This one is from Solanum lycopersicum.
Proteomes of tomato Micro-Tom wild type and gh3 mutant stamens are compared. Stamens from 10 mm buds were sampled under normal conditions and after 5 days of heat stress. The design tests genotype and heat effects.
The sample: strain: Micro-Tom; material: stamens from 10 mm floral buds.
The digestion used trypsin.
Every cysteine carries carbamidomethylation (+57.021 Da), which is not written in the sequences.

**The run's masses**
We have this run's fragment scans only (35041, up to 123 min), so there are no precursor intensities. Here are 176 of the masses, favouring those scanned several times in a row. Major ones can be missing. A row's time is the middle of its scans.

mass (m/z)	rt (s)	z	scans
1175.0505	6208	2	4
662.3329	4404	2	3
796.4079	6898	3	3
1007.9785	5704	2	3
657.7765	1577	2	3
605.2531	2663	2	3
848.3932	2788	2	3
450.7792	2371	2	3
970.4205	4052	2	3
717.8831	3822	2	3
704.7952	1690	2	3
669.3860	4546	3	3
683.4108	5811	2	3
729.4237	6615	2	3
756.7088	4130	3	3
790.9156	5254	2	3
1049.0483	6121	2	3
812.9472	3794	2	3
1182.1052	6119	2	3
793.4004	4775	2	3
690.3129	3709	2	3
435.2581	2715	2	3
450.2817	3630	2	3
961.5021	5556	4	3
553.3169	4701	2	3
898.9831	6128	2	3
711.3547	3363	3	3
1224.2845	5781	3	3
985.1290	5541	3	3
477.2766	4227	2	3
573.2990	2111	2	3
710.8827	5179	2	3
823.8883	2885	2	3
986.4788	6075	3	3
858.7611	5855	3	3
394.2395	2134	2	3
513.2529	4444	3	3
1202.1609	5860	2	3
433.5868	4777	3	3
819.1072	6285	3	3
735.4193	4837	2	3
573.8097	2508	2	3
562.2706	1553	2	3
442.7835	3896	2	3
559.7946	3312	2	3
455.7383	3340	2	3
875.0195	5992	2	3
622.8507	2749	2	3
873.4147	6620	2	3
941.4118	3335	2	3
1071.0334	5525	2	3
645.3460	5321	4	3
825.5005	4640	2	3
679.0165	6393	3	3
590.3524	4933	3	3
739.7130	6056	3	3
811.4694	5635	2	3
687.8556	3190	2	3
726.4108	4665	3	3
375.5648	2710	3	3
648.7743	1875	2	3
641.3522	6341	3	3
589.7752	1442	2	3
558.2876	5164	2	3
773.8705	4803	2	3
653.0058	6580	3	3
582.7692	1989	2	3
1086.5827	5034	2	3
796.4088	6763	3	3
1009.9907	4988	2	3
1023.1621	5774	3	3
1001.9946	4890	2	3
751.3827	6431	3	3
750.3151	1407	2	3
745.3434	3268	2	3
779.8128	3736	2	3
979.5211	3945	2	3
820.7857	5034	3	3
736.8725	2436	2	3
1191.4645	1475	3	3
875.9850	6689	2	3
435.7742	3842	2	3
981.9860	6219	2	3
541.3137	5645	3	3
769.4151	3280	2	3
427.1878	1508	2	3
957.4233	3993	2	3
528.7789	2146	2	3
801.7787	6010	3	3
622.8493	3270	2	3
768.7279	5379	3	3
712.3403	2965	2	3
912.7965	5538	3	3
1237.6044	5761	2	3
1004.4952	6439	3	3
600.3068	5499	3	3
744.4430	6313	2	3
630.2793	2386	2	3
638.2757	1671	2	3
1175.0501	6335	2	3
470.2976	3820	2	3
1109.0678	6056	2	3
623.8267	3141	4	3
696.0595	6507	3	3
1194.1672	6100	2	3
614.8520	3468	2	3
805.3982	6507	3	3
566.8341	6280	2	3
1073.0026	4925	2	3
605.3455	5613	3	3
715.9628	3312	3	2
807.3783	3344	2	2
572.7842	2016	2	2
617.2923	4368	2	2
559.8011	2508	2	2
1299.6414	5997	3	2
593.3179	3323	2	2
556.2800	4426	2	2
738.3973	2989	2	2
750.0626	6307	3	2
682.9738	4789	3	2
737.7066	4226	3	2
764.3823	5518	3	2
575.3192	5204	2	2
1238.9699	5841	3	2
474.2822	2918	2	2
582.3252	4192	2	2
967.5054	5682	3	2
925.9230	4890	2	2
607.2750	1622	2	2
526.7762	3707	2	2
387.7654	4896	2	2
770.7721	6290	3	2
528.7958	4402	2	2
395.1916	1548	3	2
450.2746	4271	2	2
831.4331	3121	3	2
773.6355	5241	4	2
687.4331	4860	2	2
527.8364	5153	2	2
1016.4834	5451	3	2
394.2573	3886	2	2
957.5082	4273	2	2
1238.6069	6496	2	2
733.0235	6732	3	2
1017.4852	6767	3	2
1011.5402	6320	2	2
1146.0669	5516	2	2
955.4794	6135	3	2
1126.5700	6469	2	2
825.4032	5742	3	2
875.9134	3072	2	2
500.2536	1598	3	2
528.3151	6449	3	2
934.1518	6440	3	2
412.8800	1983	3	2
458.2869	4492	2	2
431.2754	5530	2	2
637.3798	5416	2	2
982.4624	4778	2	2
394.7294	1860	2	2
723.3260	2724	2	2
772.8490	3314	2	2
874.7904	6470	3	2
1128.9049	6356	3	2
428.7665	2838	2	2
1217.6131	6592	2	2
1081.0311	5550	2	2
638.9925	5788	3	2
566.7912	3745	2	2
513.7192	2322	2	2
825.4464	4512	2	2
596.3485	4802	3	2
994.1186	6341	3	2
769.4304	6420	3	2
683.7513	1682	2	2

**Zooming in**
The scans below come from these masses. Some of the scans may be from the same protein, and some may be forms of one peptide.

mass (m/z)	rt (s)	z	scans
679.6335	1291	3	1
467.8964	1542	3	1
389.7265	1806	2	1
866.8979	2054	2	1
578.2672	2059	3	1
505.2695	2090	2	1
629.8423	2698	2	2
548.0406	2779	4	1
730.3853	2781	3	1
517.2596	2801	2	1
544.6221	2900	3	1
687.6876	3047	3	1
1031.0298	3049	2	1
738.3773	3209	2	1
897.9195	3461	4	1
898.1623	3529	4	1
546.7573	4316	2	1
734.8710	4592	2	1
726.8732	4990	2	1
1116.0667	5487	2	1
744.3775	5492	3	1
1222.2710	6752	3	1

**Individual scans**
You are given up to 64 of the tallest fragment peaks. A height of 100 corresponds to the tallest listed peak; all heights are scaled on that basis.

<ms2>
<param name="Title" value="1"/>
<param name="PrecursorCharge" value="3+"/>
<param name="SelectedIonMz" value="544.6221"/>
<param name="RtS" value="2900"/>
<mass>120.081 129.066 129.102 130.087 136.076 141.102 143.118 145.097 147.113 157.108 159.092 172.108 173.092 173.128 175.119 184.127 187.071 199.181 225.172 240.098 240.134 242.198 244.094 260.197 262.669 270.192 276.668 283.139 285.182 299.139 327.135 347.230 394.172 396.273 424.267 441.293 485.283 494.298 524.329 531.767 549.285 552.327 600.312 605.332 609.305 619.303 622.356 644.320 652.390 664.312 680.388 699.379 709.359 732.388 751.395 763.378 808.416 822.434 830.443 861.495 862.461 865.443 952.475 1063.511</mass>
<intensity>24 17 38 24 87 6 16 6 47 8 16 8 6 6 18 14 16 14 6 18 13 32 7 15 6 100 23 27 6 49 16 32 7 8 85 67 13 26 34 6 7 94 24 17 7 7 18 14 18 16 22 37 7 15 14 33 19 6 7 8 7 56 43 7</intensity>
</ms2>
Peptide matches:
  RLPGQQSGGEQFSLK	99%
Fragment matches:
mz,ion
120.081,F immonium
129.102,y1-H2O
130.087,y1-NH3
147.113,y1
175.119,b3-H2O 2+
184.127,b3 2+
187.071,GE internal
242.198,a2
244.094,GGE internal
260.197,y2
270.192,b2
276.668,b5 2+
283.139,PGQ internal
347.230,y3
396.273,a4
424.267,b4
494.298,y4
524.329,a5
531.767,y10-H2O 2+
552.327,b5
605.332,y5-NH3
622.356,y5
652.390,a6
680.388,b6
751.395,y6
808.416,y7
865.443,y8
952.475,y9
1063.511,y10-NH3

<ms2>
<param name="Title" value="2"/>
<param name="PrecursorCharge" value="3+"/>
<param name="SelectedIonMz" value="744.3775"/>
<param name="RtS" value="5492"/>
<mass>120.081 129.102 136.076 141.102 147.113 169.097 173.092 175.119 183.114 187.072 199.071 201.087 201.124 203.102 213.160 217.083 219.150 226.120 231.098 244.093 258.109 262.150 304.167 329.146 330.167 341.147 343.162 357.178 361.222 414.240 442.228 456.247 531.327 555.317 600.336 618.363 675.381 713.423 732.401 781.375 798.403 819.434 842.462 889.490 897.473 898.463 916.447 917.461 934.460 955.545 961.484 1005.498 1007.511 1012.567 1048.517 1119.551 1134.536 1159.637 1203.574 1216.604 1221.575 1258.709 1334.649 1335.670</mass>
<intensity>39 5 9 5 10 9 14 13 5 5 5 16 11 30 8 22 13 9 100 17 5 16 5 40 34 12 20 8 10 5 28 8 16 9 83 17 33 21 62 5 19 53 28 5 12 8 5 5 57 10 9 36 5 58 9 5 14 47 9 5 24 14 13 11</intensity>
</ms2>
Peptide matches:
  AEQLINEVLSEADSGGSGLVSR	99%
Fragment matches:
mz,ion
173.092,a2
175.119,y1
183.114,LS-H2O internal
187.072,AD internal
199.071,SE-H2O internal
201.087,b2
201.124,LS internal
213.160,VL internal
217.083,SE internal
244.093,NE internal
258.109,EQ internal
262.150,y2
329.146,b3
330.167,LSE internal
343.162,NEV internal
357.178,INE internal
361.222,y3
442.228,b4
456.247,INEV internal
531.327,y5
555.317,b5
600.336,y6-H2O
618.363,y6
675.381,y7
732.401,y8
781.375,b7-NH3
798.403,b7
819.434,y9
897.473,b8
916.447,y10-H2O
934.460,y10
1005.498,y11
1007.511,y20-NH3 2+
1134.536,y12
1203.574,y13-H2O
1221.575,y13
1334.649,y14

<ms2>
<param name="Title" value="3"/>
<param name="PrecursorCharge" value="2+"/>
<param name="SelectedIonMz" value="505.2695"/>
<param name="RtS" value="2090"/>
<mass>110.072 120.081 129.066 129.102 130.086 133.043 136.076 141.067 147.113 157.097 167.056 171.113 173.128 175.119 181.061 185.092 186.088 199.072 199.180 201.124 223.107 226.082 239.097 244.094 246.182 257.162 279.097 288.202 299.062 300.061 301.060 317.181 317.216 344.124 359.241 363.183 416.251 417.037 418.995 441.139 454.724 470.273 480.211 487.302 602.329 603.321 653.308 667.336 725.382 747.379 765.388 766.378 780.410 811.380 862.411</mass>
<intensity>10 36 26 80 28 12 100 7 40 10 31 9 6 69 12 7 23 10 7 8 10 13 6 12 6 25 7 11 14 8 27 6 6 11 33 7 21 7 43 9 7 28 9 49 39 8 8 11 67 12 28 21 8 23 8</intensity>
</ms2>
Peptide matches:
  AGGVSYSAAVK	99%
Fragment matches:
mz,ion
129.066,b2
129.102,y1-H2O
130.086,y1-NH3
136.076,Y immonium
147.113,y1
186.088,b3
246.182,y2
317.216,y3
725.382,y7

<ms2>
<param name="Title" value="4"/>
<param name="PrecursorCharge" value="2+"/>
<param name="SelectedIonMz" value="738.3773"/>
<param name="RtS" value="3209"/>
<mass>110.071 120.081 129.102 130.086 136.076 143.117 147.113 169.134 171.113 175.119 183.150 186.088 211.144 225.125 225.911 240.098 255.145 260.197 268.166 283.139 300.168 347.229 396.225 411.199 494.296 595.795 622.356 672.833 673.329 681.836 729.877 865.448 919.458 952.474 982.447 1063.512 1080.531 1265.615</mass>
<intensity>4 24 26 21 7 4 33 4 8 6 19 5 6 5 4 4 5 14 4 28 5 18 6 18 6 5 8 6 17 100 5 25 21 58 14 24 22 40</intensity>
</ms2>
Against scan 1, this peptide measures about 156.10 Da lighter. The peaks in common include scan 1's y1, y2, y3, y4, y5, y8 and y9. Moved by the same mass: scan 1's b4 to 268.166 (b3 here), b5 to 396.225 (b4 here).
Peptide matches:
  LPGQQSGGEQFSLK	99%
Fragment matches:
mz,ion
120.081,F immonium
129.102,y1-H2O
130.086,y1-NH3
147.113,y1
183.150,a2
186.088,GQ internal
211.144,b2
260.197,y2
268.166,b3
283.139,PGQ internal
347.229,y3
396.225,b4
411.199,PGQQ internal
494.296,y4
595.795,y11-H2O 2+
622.356,y5
672.833,y13-H2O 2+
673.329,y13-NH3 2+
681.836,y13 2+
865.448,y8
952.474,y9
1063.512,y10-NH3
1080.531,y10
1265.615,y12

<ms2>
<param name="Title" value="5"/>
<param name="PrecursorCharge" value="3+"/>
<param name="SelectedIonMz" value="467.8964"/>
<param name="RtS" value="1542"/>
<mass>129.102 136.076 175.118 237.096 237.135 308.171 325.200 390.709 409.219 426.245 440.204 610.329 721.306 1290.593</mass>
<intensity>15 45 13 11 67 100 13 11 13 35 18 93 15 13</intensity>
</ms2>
Peptide matches:
  KYDDQAAPSPGPR	90%
Fragment matches:
mz,ion
136.076,Y immonium
175.118,y1
409.219,y4-NH3
426.245,y4
610.329,y6
721.306,b6

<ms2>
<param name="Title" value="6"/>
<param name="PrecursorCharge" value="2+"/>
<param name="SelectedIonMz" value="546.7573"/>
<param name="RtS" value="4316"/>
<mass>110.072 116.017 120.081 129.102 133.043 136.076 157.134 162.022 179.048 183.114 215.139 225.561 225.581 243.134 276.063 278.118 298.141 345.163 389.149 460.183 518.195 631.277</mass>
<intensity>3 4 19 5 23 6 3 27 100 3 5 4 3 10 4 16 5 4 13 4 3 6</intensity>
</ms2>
Peptide matches:
  IEIDCIAVC	99%
Fragment matches:
mz,ion
133.043,C(cam) immonium
179.048,y1
215.139,a2
243.134,b2
276.063,DC internal
278.118,y2
389.149,IDC internal
460.183,DCIA internal
518.195,EIDC internal
631.277,b5

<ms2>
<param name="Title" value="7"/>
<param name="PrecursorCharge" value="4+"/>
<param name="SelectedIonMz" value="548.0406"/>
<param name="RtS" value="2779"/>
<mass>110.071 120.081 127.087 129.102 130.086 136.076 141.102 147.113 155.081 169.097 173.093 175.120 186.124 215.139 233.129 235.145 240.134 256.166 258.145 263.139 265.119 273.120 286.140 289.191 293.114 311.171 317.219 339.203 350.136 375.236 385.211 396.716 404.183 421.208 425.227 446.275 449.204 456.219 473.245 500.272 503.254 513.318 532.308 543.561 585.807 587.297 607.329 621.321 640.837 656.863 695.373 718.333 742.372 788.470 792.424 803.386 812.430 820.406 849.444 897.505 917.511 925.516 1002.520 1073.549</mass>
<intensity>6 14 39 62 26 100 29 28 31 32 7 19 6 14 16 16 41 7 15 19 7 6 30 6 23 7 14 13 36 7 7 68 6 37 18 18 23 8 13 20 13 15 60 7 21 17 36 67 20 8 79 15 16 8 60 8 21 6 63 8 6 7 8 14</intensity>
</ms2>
Peptide matches:
  KEEISTDKAPAAVGPYSQGIK	99%
Fragment matches:
mz,ion
127.087,GP-CO internal
129.102,y1-H2O
130.086,y1-NH3
136.076,Y immonium
141.102,AP-CO internal
147.113,y1
155.081,GP internal
169.097,AP internal
240.134,b2-H2O
258.145,b2
273.120,SQG internal
311.171,APAA internal
317.219,y3
339.203,PAAV internal
396.716,y7 2+
425.227,y8 2+
500.272,b4
532.308,y5
585.807,b11 2+
587.297,b5
621.321,b12 2+
695.373,y6
792.424,y7
803.386,b7
849.444,y8
1002.520,b9
1073.549,y11-NH3

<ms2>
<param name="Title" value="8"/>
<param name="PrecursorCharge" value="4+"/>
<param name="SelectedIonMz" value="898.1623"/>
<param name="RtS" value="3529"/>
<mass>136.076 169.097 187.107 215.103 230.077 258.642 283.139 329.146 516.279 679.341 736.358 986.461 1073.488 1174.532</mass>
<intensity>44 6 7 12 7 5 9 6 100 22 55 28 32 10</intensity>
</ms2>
Peptide matches:
  VDNN(deam)GGGAGGYDSYEHKPIVTPSVTSSYGYPGQSK	55%
Fragment matches:
mz,ion
136.076,Y immonium
187.107,a2
215.103,b2
230.077,DN internal
258.642,y5 2+
283.139,PGQ internal
329.146,b3
516.279,y5
679.341,y6
736.358,y7
986.461,y9
1073.488,y10
1174.532,y11

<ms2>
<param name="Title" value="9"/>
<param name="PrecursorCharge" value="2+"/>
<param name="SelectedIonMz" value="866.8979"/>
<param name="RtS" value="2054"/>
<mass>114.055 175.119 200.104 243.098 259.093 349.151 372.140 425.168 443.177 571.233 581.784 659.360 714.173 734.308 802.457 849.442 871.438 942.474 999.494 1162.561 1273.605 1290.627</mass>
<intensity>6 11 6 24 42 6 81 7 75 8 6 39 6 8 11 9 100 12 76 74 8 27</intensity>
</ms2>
Peptide matches:
  (ac)-AEEAQYGAPDAGNNKR	99%
Fragment matches:
mz,ion
114.055,b1
175.119,y1
200.104,AQ internal
243.098,b2
259.093,EE internal
349.151,QYG internal
372.140,b3
425.168,b4-H2O
443.177,b4
571.233,b5
581.784,y11 2+
659.360,y6
734.308,b6
871.438,y8
942.474,y9
999.494,y10
1162.561,y11
1273.605,y12-NH3
1290.627,y12

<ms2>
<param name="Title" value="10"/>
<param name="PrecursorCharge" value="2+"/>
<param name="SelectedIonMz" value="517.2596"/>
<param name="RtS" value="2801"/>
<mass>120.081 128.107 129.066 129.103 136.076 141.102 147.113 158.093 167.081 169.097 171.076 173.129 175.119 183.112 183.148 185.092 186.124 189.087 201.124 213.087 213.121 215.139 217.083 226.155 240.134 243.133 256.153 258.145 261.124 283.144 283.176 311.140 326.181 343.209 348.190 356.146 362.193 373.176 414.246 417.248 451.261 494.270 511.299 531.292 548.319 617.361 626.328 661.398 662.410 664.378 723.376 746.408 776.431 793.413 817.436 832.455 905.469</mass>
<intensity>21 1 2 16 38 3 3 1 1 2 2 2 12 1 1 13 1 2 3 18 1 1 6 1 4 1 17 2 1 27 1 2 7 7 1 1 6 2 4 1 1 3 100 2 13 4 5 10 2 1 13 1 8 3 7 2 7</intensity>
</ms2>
Peptide matches:
  YFPDPAPAR	99%
Fragment matches:
mz,ion
120.081,F immonium
136.076,Y immonium
141.102,PA-CO internal
158.093,y1-NH3
169.097,PA internal
175.119,y1
185.092,PD-CO internal
213.087,PD internal
240.134,APA internal
256.153,y5 2+
283.144,a2
311.140,b2
326.181,y3-NH3
343.209,y3
362.193,y7 2+
414.246,y4
494.270,y5-NH3
511.299,y5
626.328,y6
723.376,y7

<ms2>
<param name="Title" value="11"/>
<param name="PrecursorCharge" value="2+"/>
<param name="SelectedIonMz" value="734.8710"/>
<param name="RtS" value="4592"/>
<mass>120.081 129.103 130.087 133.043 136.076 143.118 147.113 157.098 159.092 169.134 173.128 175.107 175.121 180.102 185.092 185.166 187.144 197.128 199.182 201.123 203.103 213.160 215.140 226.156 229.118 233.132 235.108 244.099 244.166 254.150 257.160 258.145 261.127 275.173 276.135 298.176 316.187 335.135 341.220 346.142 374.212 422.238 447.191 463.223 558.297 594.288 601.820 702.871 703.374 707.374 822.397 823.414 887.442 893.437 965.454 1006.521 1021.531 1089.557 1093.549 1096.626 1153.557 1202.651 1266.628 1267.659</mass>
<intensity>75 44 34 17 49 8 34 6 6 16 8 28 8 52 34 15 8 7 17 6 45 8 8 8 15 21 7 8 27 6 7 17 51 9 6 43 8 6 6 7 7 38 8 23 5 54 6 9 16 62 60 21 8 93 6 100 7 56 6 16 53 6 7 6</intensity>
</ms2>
Peptide matches:
  TTIM(ox)LADLGDFQK	99%
Fragment matches:
mz,ion
120.081,F immonium
129.103,y1-H2O
130.087,y1-NH3
147.113,y1
175.107,a2
185.092,b2-H2O
187.144,TI-CO internal
197.128,TI-H2O internal
201.123,DL-CO internal
203.103,b2
215.140,TI internal
229.118,DL internal
233.132,IM(ox)-CO internal
257.160,y2-H2O
258.145,y2-NH3
261.127,IM(ox) internal
275.173,y2
276.135,FQ internal
298.176,b3-H2O
316.187,b3
374.212,IM(ox)L internal
422.238,y3
447.191,M(ox)LAD internal
463.223,b4
558.297,b5-H2O
594.288,y5
702.871,p-CH4SO 2+
707.374,y6
822.397,y7
893.437,y8
1006.521,y9
1089.557,y10-CH4SO
1153.557,y10
1266.628,y11

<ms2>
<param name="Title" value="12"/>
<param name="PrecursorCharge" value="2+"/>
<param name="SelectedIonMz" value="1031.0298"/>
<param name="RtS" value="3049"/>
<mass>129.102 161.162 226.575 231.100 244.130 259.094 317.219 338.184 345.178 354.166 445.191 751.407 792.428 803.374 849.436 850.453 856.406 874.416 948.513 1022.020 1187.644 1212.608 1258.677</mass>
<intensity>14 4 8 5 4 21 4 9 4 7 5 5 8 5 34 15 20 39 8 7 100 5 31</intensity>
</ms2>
Relative to scan 7, the neutral mass is about 128.09 Da lighter. The peaks in common include scan 7's y3, y7 and y8. Moved by the same mass: scan 7's b9 to 874.416 (b8 here).
Peptide matches:
  EEISTDKAPAAVGPYSQGIK	90%
Fragment matches:
mz,ion
129.102,y1-H2O
231.100,a2
244.130,DK internal
259.094,b2
317.219,y3
345.178,TDK internal
354.166,b3-H2O
751.407,y15 2+
792.428,y7
803.374,b7
849.436,y8
856.406,b8-H2O
874.416,b8
948.513,y9
1022.020,p-H2O 2+
1187.644,y12
1212.608,b12
1258.677,y13

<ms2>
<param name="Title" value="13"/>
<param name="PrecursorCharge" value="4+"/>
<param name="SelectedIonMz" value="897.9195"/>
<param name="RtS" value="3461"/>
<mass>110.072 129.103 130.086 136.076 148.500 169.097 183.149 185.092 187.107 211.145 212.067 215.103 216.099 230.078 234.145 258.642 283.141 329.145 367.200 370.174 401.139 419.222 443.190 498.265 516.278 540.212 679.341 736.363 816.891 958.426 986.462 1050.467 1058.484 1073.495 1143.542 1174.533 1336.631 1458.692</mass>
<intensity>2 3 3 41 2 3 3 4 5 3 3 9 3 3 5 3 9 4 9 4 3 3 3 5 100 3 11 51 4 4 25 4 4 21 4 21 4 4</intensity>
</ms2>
Peptide matches:
  VDNNGGGAGGYDSYEHKPIVTPSVTSSYGYPGQSK	90%
Fragment matches:
mz,ion
110.072,H immonium
129.103,y1-H2O
130.086,y1-NH3
136.076,Y immonium
183.149,PI-CO internal
185.092,PS internal
187.107,a2
211.145,PI internal
215.103,b2
216.099,QS internal
230.078,DN internal
234.145,y2
258.642,y5 2+
283.141,PGQ internal
329.145,b3
370.174,PGQS internal
401.139,DNNG internal
419.222,y4
443.190,b4
498.265,y5-H2O
516.278,y5
679.341,y6
736.363,y7
986.462,y9
1073.495,y10
1174.533,y11

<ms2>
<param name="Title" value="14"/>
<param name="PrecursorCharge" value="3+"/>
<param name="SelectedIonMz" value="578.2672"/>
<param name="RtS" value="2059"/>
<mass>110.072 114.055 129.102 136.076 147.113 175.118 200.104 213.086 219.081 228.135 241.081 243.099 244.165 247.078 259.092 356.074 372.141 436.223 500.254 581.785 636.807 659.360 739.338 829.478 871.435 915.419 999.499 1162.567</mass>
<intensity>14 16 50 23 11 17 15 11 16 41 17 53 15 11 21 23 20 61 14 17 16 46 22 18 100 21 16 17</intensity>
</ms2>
The same neutral mass as scan 9, in a different charge state and at about the same time. Recurring here: that scan's b2, b3, y1, y6, y8, y10, y11 and y11 2+.
Peptide matches:
  (ac)-AEEAQYGAPDAGNNKR	99%
Fragment matches:
mz,ion
114.055,b1
136.076,Y immonium
175.118,y1
200.104,AQ internal
213.086,PD internal
241.081,EE-H2O internal
243.099,b2
259.092,EE internal
372.141,b3
436.223,y8 2+
500.254,y10 2+
581.785,y11 2+
636.807,y12-H2O 2+
659.360,y6
871.435,y8
999.499,y10
1162.567,y11

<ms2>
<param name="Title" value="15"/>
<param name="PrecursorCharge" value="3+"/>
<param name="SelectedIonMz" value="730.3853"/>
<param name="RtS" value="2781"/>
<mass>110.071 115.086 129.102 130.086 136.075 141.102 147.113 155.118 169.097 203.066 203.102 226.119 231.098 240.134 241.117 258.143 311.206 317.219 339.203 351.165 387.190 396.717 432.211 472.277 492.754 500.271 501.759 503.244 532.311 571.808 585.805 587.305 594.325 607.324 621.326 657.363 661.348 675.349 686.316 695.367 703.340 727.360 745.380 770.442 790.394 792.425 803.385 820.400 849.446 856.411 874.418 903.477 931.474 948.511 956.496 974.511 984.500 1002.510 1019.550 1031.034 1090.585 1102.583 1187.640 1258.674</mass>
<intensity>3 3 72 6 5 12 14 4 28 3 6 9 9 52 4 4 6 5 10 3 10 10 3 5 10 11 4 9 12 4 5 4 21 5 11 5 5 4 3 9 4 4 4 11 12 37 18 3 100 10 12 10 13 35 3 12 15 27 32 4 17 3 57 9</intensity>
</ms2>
Same neutral mass as scan 7, at another charge and at about the same time. The peaks in common include scan 7's b12 2+, y1, y3, y5, y6, y7, y7 2+ and y8.
Peptide matches:
  KEEISTDKAPAAVGPYSQGIK	99%
Fragment matches:
mz,ion
129.102,y1-H2O
130.086,y1-NH3
136.075,Y immonium
141.102,AP-CO internal
147.113,y1
169.097,AP internal
240.134,b2-H2O
241.117,b2-NH3
258.143,b2
317.219,y3
339.203,PAAV internal
387.190,b3
396.717,y7 2+
432.211,STDK internal
472.277,a4
492.754,b9-H2O 2+
500.271,b4
501.759,b9 2+
532.311,y5
585.805,b11 2+
587.305,b5
594.325,y12 2+
621.326,b12 2+
695.367,y6
792.425,y7
803.385,b7
849.446,y8
903.477,a8
931.474,b8
948.511,y9
974.511,a9
984.500,b9-H2O
1002.510,b9
1019.550,y10
1031.034,y20 2+
1090.585,y11
1187.640,y12
1258.674,y13

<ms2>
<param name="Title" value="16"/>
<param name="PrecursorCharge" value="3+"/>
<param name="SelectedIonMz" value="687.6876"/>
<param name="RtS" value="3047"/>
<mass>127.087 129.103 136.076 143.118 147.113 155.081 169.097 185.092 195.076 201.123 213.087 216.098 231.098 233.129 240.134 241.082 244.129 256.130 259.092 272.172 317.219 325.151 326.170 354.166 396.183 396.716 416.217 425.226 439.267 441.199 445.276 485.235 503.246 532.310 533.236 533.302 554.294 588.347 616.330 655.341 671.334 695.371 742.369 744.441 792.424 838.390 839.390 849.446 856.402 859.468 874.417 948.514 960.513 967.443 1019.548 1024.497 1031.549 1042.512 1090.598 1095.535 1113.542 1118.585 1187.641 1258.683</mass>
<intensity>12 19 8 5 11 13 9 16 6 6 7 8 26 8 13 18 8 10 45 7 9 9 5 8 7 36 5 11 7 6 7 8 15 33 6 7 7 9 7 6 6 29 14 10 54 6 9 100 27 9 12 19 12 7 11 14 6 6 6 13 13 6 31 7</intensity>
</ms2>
The same neutral mass as scan 12, in a different charge state and at about the same time. The peaks in common include that scan's b2, b8, y3, y7, y8, y9, y12 and y13.
Peptide matches:
  EEISTDKAPAAVGPYSQGIK	99%
Fragment matches:
mz,ion
127.087,GP-CO internal
129.103,y1-H2O
136.076,Y immonium
147.113,y1
155.081,GP internal
169.097,AP internal
201.123,IS internal
216.098,SQ internal
231.098,a2
240.134,APA internal
241.082,b2-H2O
244.129,DK internal
259.092,b2
317.219,y3
354.166,b3-H2O
396.716,y7 2+
416.217,TDKA internal
425.226,y8 2+
441.199,b4-H2O
445.276,y4
532.310,y5
533.236,PYSQG internal
695.371,y6
792.424,y7
849.446,y8
856.402,b8-H2O
874.417,b8
948.514,y9
1019.548,y10
1024.497,b10-H2O
1042.512,b10
1090.598,y11
1095.535,b11-H2O
1113.542,b11
1187.641,y12
1258.683,y13

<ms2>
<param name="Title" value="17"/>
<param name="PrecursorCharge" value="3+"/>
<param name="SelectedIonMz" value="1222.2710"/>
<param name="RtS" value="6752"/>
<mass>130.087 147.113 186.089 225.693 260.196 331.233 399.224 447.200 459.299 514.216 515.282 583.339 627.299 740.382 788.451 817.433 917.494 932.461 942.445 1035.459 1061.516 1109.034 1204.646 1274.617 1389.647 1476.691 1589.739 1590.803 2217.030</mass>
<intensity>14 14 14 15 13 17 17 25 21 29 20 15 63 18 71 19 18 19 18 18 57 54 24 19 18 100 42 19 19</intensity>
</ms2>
Peptide matches:
  ANNFIYVSGSLGLIPETGELISDNVEDQTEQALK	90%
Fragment matches:
mz,ion
130.087,y1-NH3
147.113,y1
186.089,b2
260.196,y2
331.233,y3
447.200,b4
459.299,y4
514.216,PETGE internal
627.299,PETGEL internal
817.433,y7
932.461,y8
1061.516,y9
1274.617,y11
1389.647,y12
1476.691,y13
1589.739,y14
Probable co-eluting peptide: DVLALASLEVDLSSIEPGSTVTVK, 2+, precursor 1222.16. Ions: b4 399.224, y8 788.451, y9 917.494, y12 1204.646

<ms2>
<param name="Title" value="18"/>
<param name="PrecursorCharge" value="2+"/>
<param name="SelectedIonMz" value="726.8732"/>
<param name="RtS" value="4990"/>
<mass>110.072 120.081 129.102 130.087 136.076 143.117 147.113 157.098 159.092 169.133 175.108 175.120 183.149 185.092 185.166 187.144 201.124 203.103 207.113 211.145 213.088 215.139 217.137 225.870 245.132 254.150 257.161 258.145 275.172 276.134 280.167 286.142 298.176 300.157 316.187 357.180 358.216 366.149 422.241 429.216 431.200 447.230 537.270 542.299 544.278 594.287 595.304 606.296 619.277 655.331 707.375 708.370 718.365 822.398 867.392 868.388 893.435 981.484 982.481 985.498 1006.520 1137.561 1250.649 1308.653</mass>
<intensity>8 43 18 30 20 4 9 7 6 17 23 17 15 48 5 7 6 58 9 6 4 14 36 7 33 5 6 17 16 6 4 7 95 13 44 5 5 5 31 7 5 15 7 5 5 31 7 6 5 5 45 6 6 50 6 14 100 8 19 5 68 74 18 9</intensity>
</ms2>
Compared with scan 11, this peptide measures about 16.00 Da lighter. The peaks in common include scan 11's y1, y2, y3, y5, y6, y7, y8 and y9. Moved by the same mass: that scan's b4 to 447.230, y10 to 1137.561, y11 to 1250.649.
Peptide matches:
  TTIMLADLGDFQK	99%
Fragment matches:
mz,ion
120.081,F immonium
129.102,y1-H2O
130.087,y1-NH3
147.113,y1
175.108,a2
185.092,b2-H2O
187.144,TI-CO internal
203.103,b2
215.139,TI internal
217.137,IM-CO internal
245.132,IM internal
257.161,y2-H2O
258.145,y2-NH3
275.172,y2
276.134,FQ internal
286.142,DLG internal
298.176,b3-H2O
300.157,LAD internal
316.187,b3
357.180,ADLG internal
358.216,IML internal
422.241,y3
429.216,b4-H2O
431.200,MLAD internal
447.230,b4
537.270,y4
542.299,b5-H2O
594.287,y5
707.375,y6
718.365,p-NH3 2+
822.398,y7
893.435,y8
1006.520,y9
1137.561,y10
1250.649,y11

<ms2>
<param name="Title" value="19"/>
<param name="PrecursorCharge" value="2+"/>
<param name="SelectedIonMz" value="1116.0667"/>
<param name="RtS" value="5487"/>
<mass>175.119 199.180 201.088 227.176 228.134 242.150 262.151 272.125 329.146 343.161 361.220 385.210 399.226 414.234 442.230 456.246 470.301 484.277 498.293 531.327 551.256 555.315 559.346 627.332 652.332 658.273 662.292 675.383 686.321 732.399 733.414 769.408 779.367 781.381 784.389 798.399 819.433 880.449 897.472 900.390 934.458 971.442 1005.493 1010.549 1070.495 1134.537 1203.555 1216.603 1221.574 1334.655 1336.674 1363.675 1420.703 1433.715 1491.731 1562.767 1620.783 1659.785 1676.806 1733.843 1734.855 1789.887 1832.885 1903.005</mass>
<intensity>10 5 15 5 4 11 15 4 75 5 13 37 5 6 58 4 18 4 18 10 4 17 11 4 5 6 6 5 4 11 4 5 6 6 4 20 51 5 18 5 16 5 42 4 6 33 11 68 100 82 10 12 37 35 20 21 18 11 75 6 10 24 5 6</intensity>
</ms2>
The same neutral mass as scan 2, in a different charge state and at about the same time. Shared peaks include scan 2's y7, y8, y9, y10, y11, y12, y13 and y14.
Peptide matches:
  AEQLINEVLSEADSGGSGLVSR	99%
Fragment matches:
mz,ion
175.119,y1
199.180,LI-CO internal
201.088,b2
227.176,LI internal
228.134,IN internal
242.150,QL internal
262.151,y2
329.146,b3
343.161,NEV internal
361.220,y3
414.234,a4
442.230,b4
456.246,INEV internal
484.277,EQLI internal
531.327,y5
555.315,b5
652.332,b6-NH3
675.383,y7
732.399,y8
781.381,b7-NH3
798.399,b7
819.433,y9
880.449,b8-NH3
897.472,b8
934.458,y10
1005.493,y11
1010.549,b9
1134.537,y12
1203.555,y13-H2O
1221.574,y13
1334.655,y14
1433.715,y15
1562.767,y16
1659.785,y17-NH3
1676.806,y17
1789.887,y18

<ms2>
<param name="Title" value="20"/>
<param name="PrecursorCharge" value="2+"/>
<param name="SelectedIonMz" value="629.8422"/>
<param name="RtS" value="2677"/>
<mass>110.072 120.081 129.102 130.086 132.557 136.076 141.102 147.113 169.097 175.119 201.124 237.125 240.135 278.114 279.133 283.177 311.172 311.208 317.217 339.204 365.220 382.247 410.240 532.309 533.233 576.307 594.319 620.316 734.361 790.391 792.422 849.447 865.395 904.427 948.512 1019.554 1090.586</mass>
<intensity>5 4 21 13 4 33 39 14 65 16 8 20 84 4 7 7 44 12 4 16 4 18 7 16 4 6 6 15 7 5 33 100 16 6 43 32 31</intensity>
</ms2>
Compared with scan 16, this peptide measures about 802.37 Da lighter. Shared peaks include scan 16's y1, y3, y5, y7, y8, y9, y10 and y11. Shifted by that mass: that scan's b10 to 240.135 (b3 here), b11 to 311.172 (b4 here).
Peptide matches:
  APAAVGPYSQGIK	99%
Fragment matches:
mz,ion
129.102,y1-H2O
130.086,y1-NH3
136.076,Y immonium
141.102,a2
147.113,y1
169.097,b2
240.135,b3
283.177,a4
311.172,b4
317.217,y3
339.204,PAAV internal
382.247,a5
410.240,b5
532.309,y5
533.233,PYSQG internal
792.422,y7
849.447,y8
948.512,y9
1019.554,y10
1090.586,y11

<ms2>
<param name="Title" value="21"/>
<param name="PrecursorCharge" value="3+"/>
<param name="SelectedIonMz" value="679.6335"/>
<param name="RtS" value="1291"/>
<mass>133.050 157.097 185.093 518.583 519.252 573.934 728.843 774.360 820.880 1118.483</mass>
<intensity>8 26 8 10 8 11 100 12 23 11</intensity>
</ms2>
Peptide matches:
  TTFCAGMSTTQRSESMNK	60%
Fragment matches:
mz,ion
185.093,b2-H2O
728.843,y13 2+

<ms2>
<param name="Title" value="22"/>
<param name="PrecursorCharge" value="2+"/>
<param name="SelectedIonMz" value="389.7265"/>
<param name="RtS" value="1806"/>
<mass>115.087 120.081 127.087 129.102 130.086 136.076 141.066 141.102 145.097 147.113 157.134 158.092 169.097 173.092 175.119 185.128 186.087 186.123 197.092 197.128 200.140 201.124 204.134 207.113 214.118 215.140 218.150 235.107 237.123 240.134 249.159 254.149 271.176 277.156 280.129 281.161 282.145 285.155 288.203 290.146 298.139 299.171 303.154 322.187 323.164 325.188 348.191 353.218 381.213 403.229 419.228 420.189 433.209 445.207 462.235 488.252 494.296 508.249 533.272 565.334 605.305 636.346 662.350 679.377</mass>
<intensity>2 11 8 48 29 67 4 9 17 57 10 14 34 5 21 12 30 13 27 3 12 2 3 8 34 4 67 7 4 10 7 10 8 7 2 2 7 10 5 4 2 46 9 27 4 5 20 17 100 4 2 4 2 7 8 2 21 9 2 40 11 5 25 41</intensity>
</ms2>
Peptide matches:
  VNAIYAK	99%
Fragment matches:
mz,ion
129.102,y1-H2O
130.086,y1-NH3
136.076,Y immonium
147.113,y1
157.134,AI-CO internal
158.092,NA-CO internal
185.128,AI internal
186.087,NA internal
186.123,a2
197.092,b2-NH3
200.140,y2-H2O
201.124,y2-NH3
207.113,YA-CO internal
214.118,b2
218.150,y2
235.107,YA internal
249.159,IY-CO internal
277.156,IY internal
285.155,b3
299.171,NAI internal
348.191,AIY internal
381.213,y3
419.228,AIYA internal
462.235,NAIY internal
494.296,y4
565.334,y5
662.350,y6-NH3
679.377,y6

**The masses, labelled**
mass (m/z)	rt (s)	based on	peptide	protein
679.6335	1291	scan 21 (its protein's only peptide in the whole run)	TTFCAGMSTTQRSESMNK (uncertain)	SWIM-type domain-containing protein (A0A3Q7ETW6), if the peptide is right (rests on one peptide)
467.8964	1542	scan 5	KYDDQAAPSPGPR	K Homology domain-containing protein (A0A3Q7JDH7)
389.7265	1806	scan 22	VNAIYAK	CHRD
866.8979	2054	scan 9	(ac)-AEEAQYGAPDAGNNKR	K Homology domain-containing protein (A0A3Q7JDH7)
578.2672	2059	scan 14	(ac)-AEEAQYGAPDAGNNKR	K Homology domain-containing protein (A0A3Q7JDH7)
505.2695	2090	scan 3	AGGVSYSAAVK	CHRD
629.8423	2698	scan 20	APAAVGPYSQGIK	CHRD
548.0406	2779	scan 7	KEEISTDKAPAAVGPYSQGIK	CHRD
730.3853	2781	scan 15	KEEISTDKAPAAVGPYSQGIK	CHRD
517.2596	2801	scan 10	YFPDPAPAR	CHRD
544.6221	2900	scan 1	RLPGQQSGGEQFSLK	K Homology domain-containing protein (A0A3Q7JDH7)
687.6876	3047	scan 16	EEISTDKAPAAVGPYSQGIK	CHRD
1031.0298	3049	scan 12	EEISTDKAPAAVGPYSQGIK	CHRD
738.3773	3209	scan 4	LPGQQSGGEQFSLK	K Homology domain-containing protein (A0A3Q7JDH7)
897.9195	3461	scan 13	VDNNGGGAGGYDSYEHKPIVTPSVTSSYGYPGQSK	K Homology domain-containing protein (A0A3Q7JDH7)
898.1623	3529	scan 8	VDNN(deam)GGGAGGYDSYEHKPIVTPSVTSSYGYPGQSK (uncertain)	K Homology domain-containing protein (A0A3Q7JDH7), if the peptide is right
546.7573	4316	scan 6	IEIDCIAVC	CHRD
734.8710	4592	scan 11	TTIM(ox)LADLGDFQK	CHRD
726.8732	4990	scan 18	TTIMLADLGDFQK	CHRD
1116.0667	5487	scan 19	AEQLINEVLSEADSGGSGLVSR	K Homology domain-containing protein (A0A3Q7JDH7)
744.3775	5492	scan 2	AEQLINEVLSEADSGGSGLVSR	K Homology domain-containing protein (A0A3Q7JDH7)
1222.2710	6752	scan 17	ANNFIYVSGSLGLIPETGELISDNVEDQTEQALK	CHRD

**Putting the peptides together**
- Scans 1, 2, 4, 5, 9, 13, 14 and 19: 6 peptides of K Homology domain-containing protein (A0A3Q7JDH7). These scans cover residues 2-30, 89-123 and 183-219 of its 694 residues. Scan 8 may belong here too.
- Scans 3, 6, 7, 10, 11, 12, 15, 16, 17, 18, 20 and 22: 9 peptides of Inducible plastid-lipid associated protein (CHRD, A0RZD0). These scans cover residues 51-105, 113-152 and 166-174 of its 174 residues.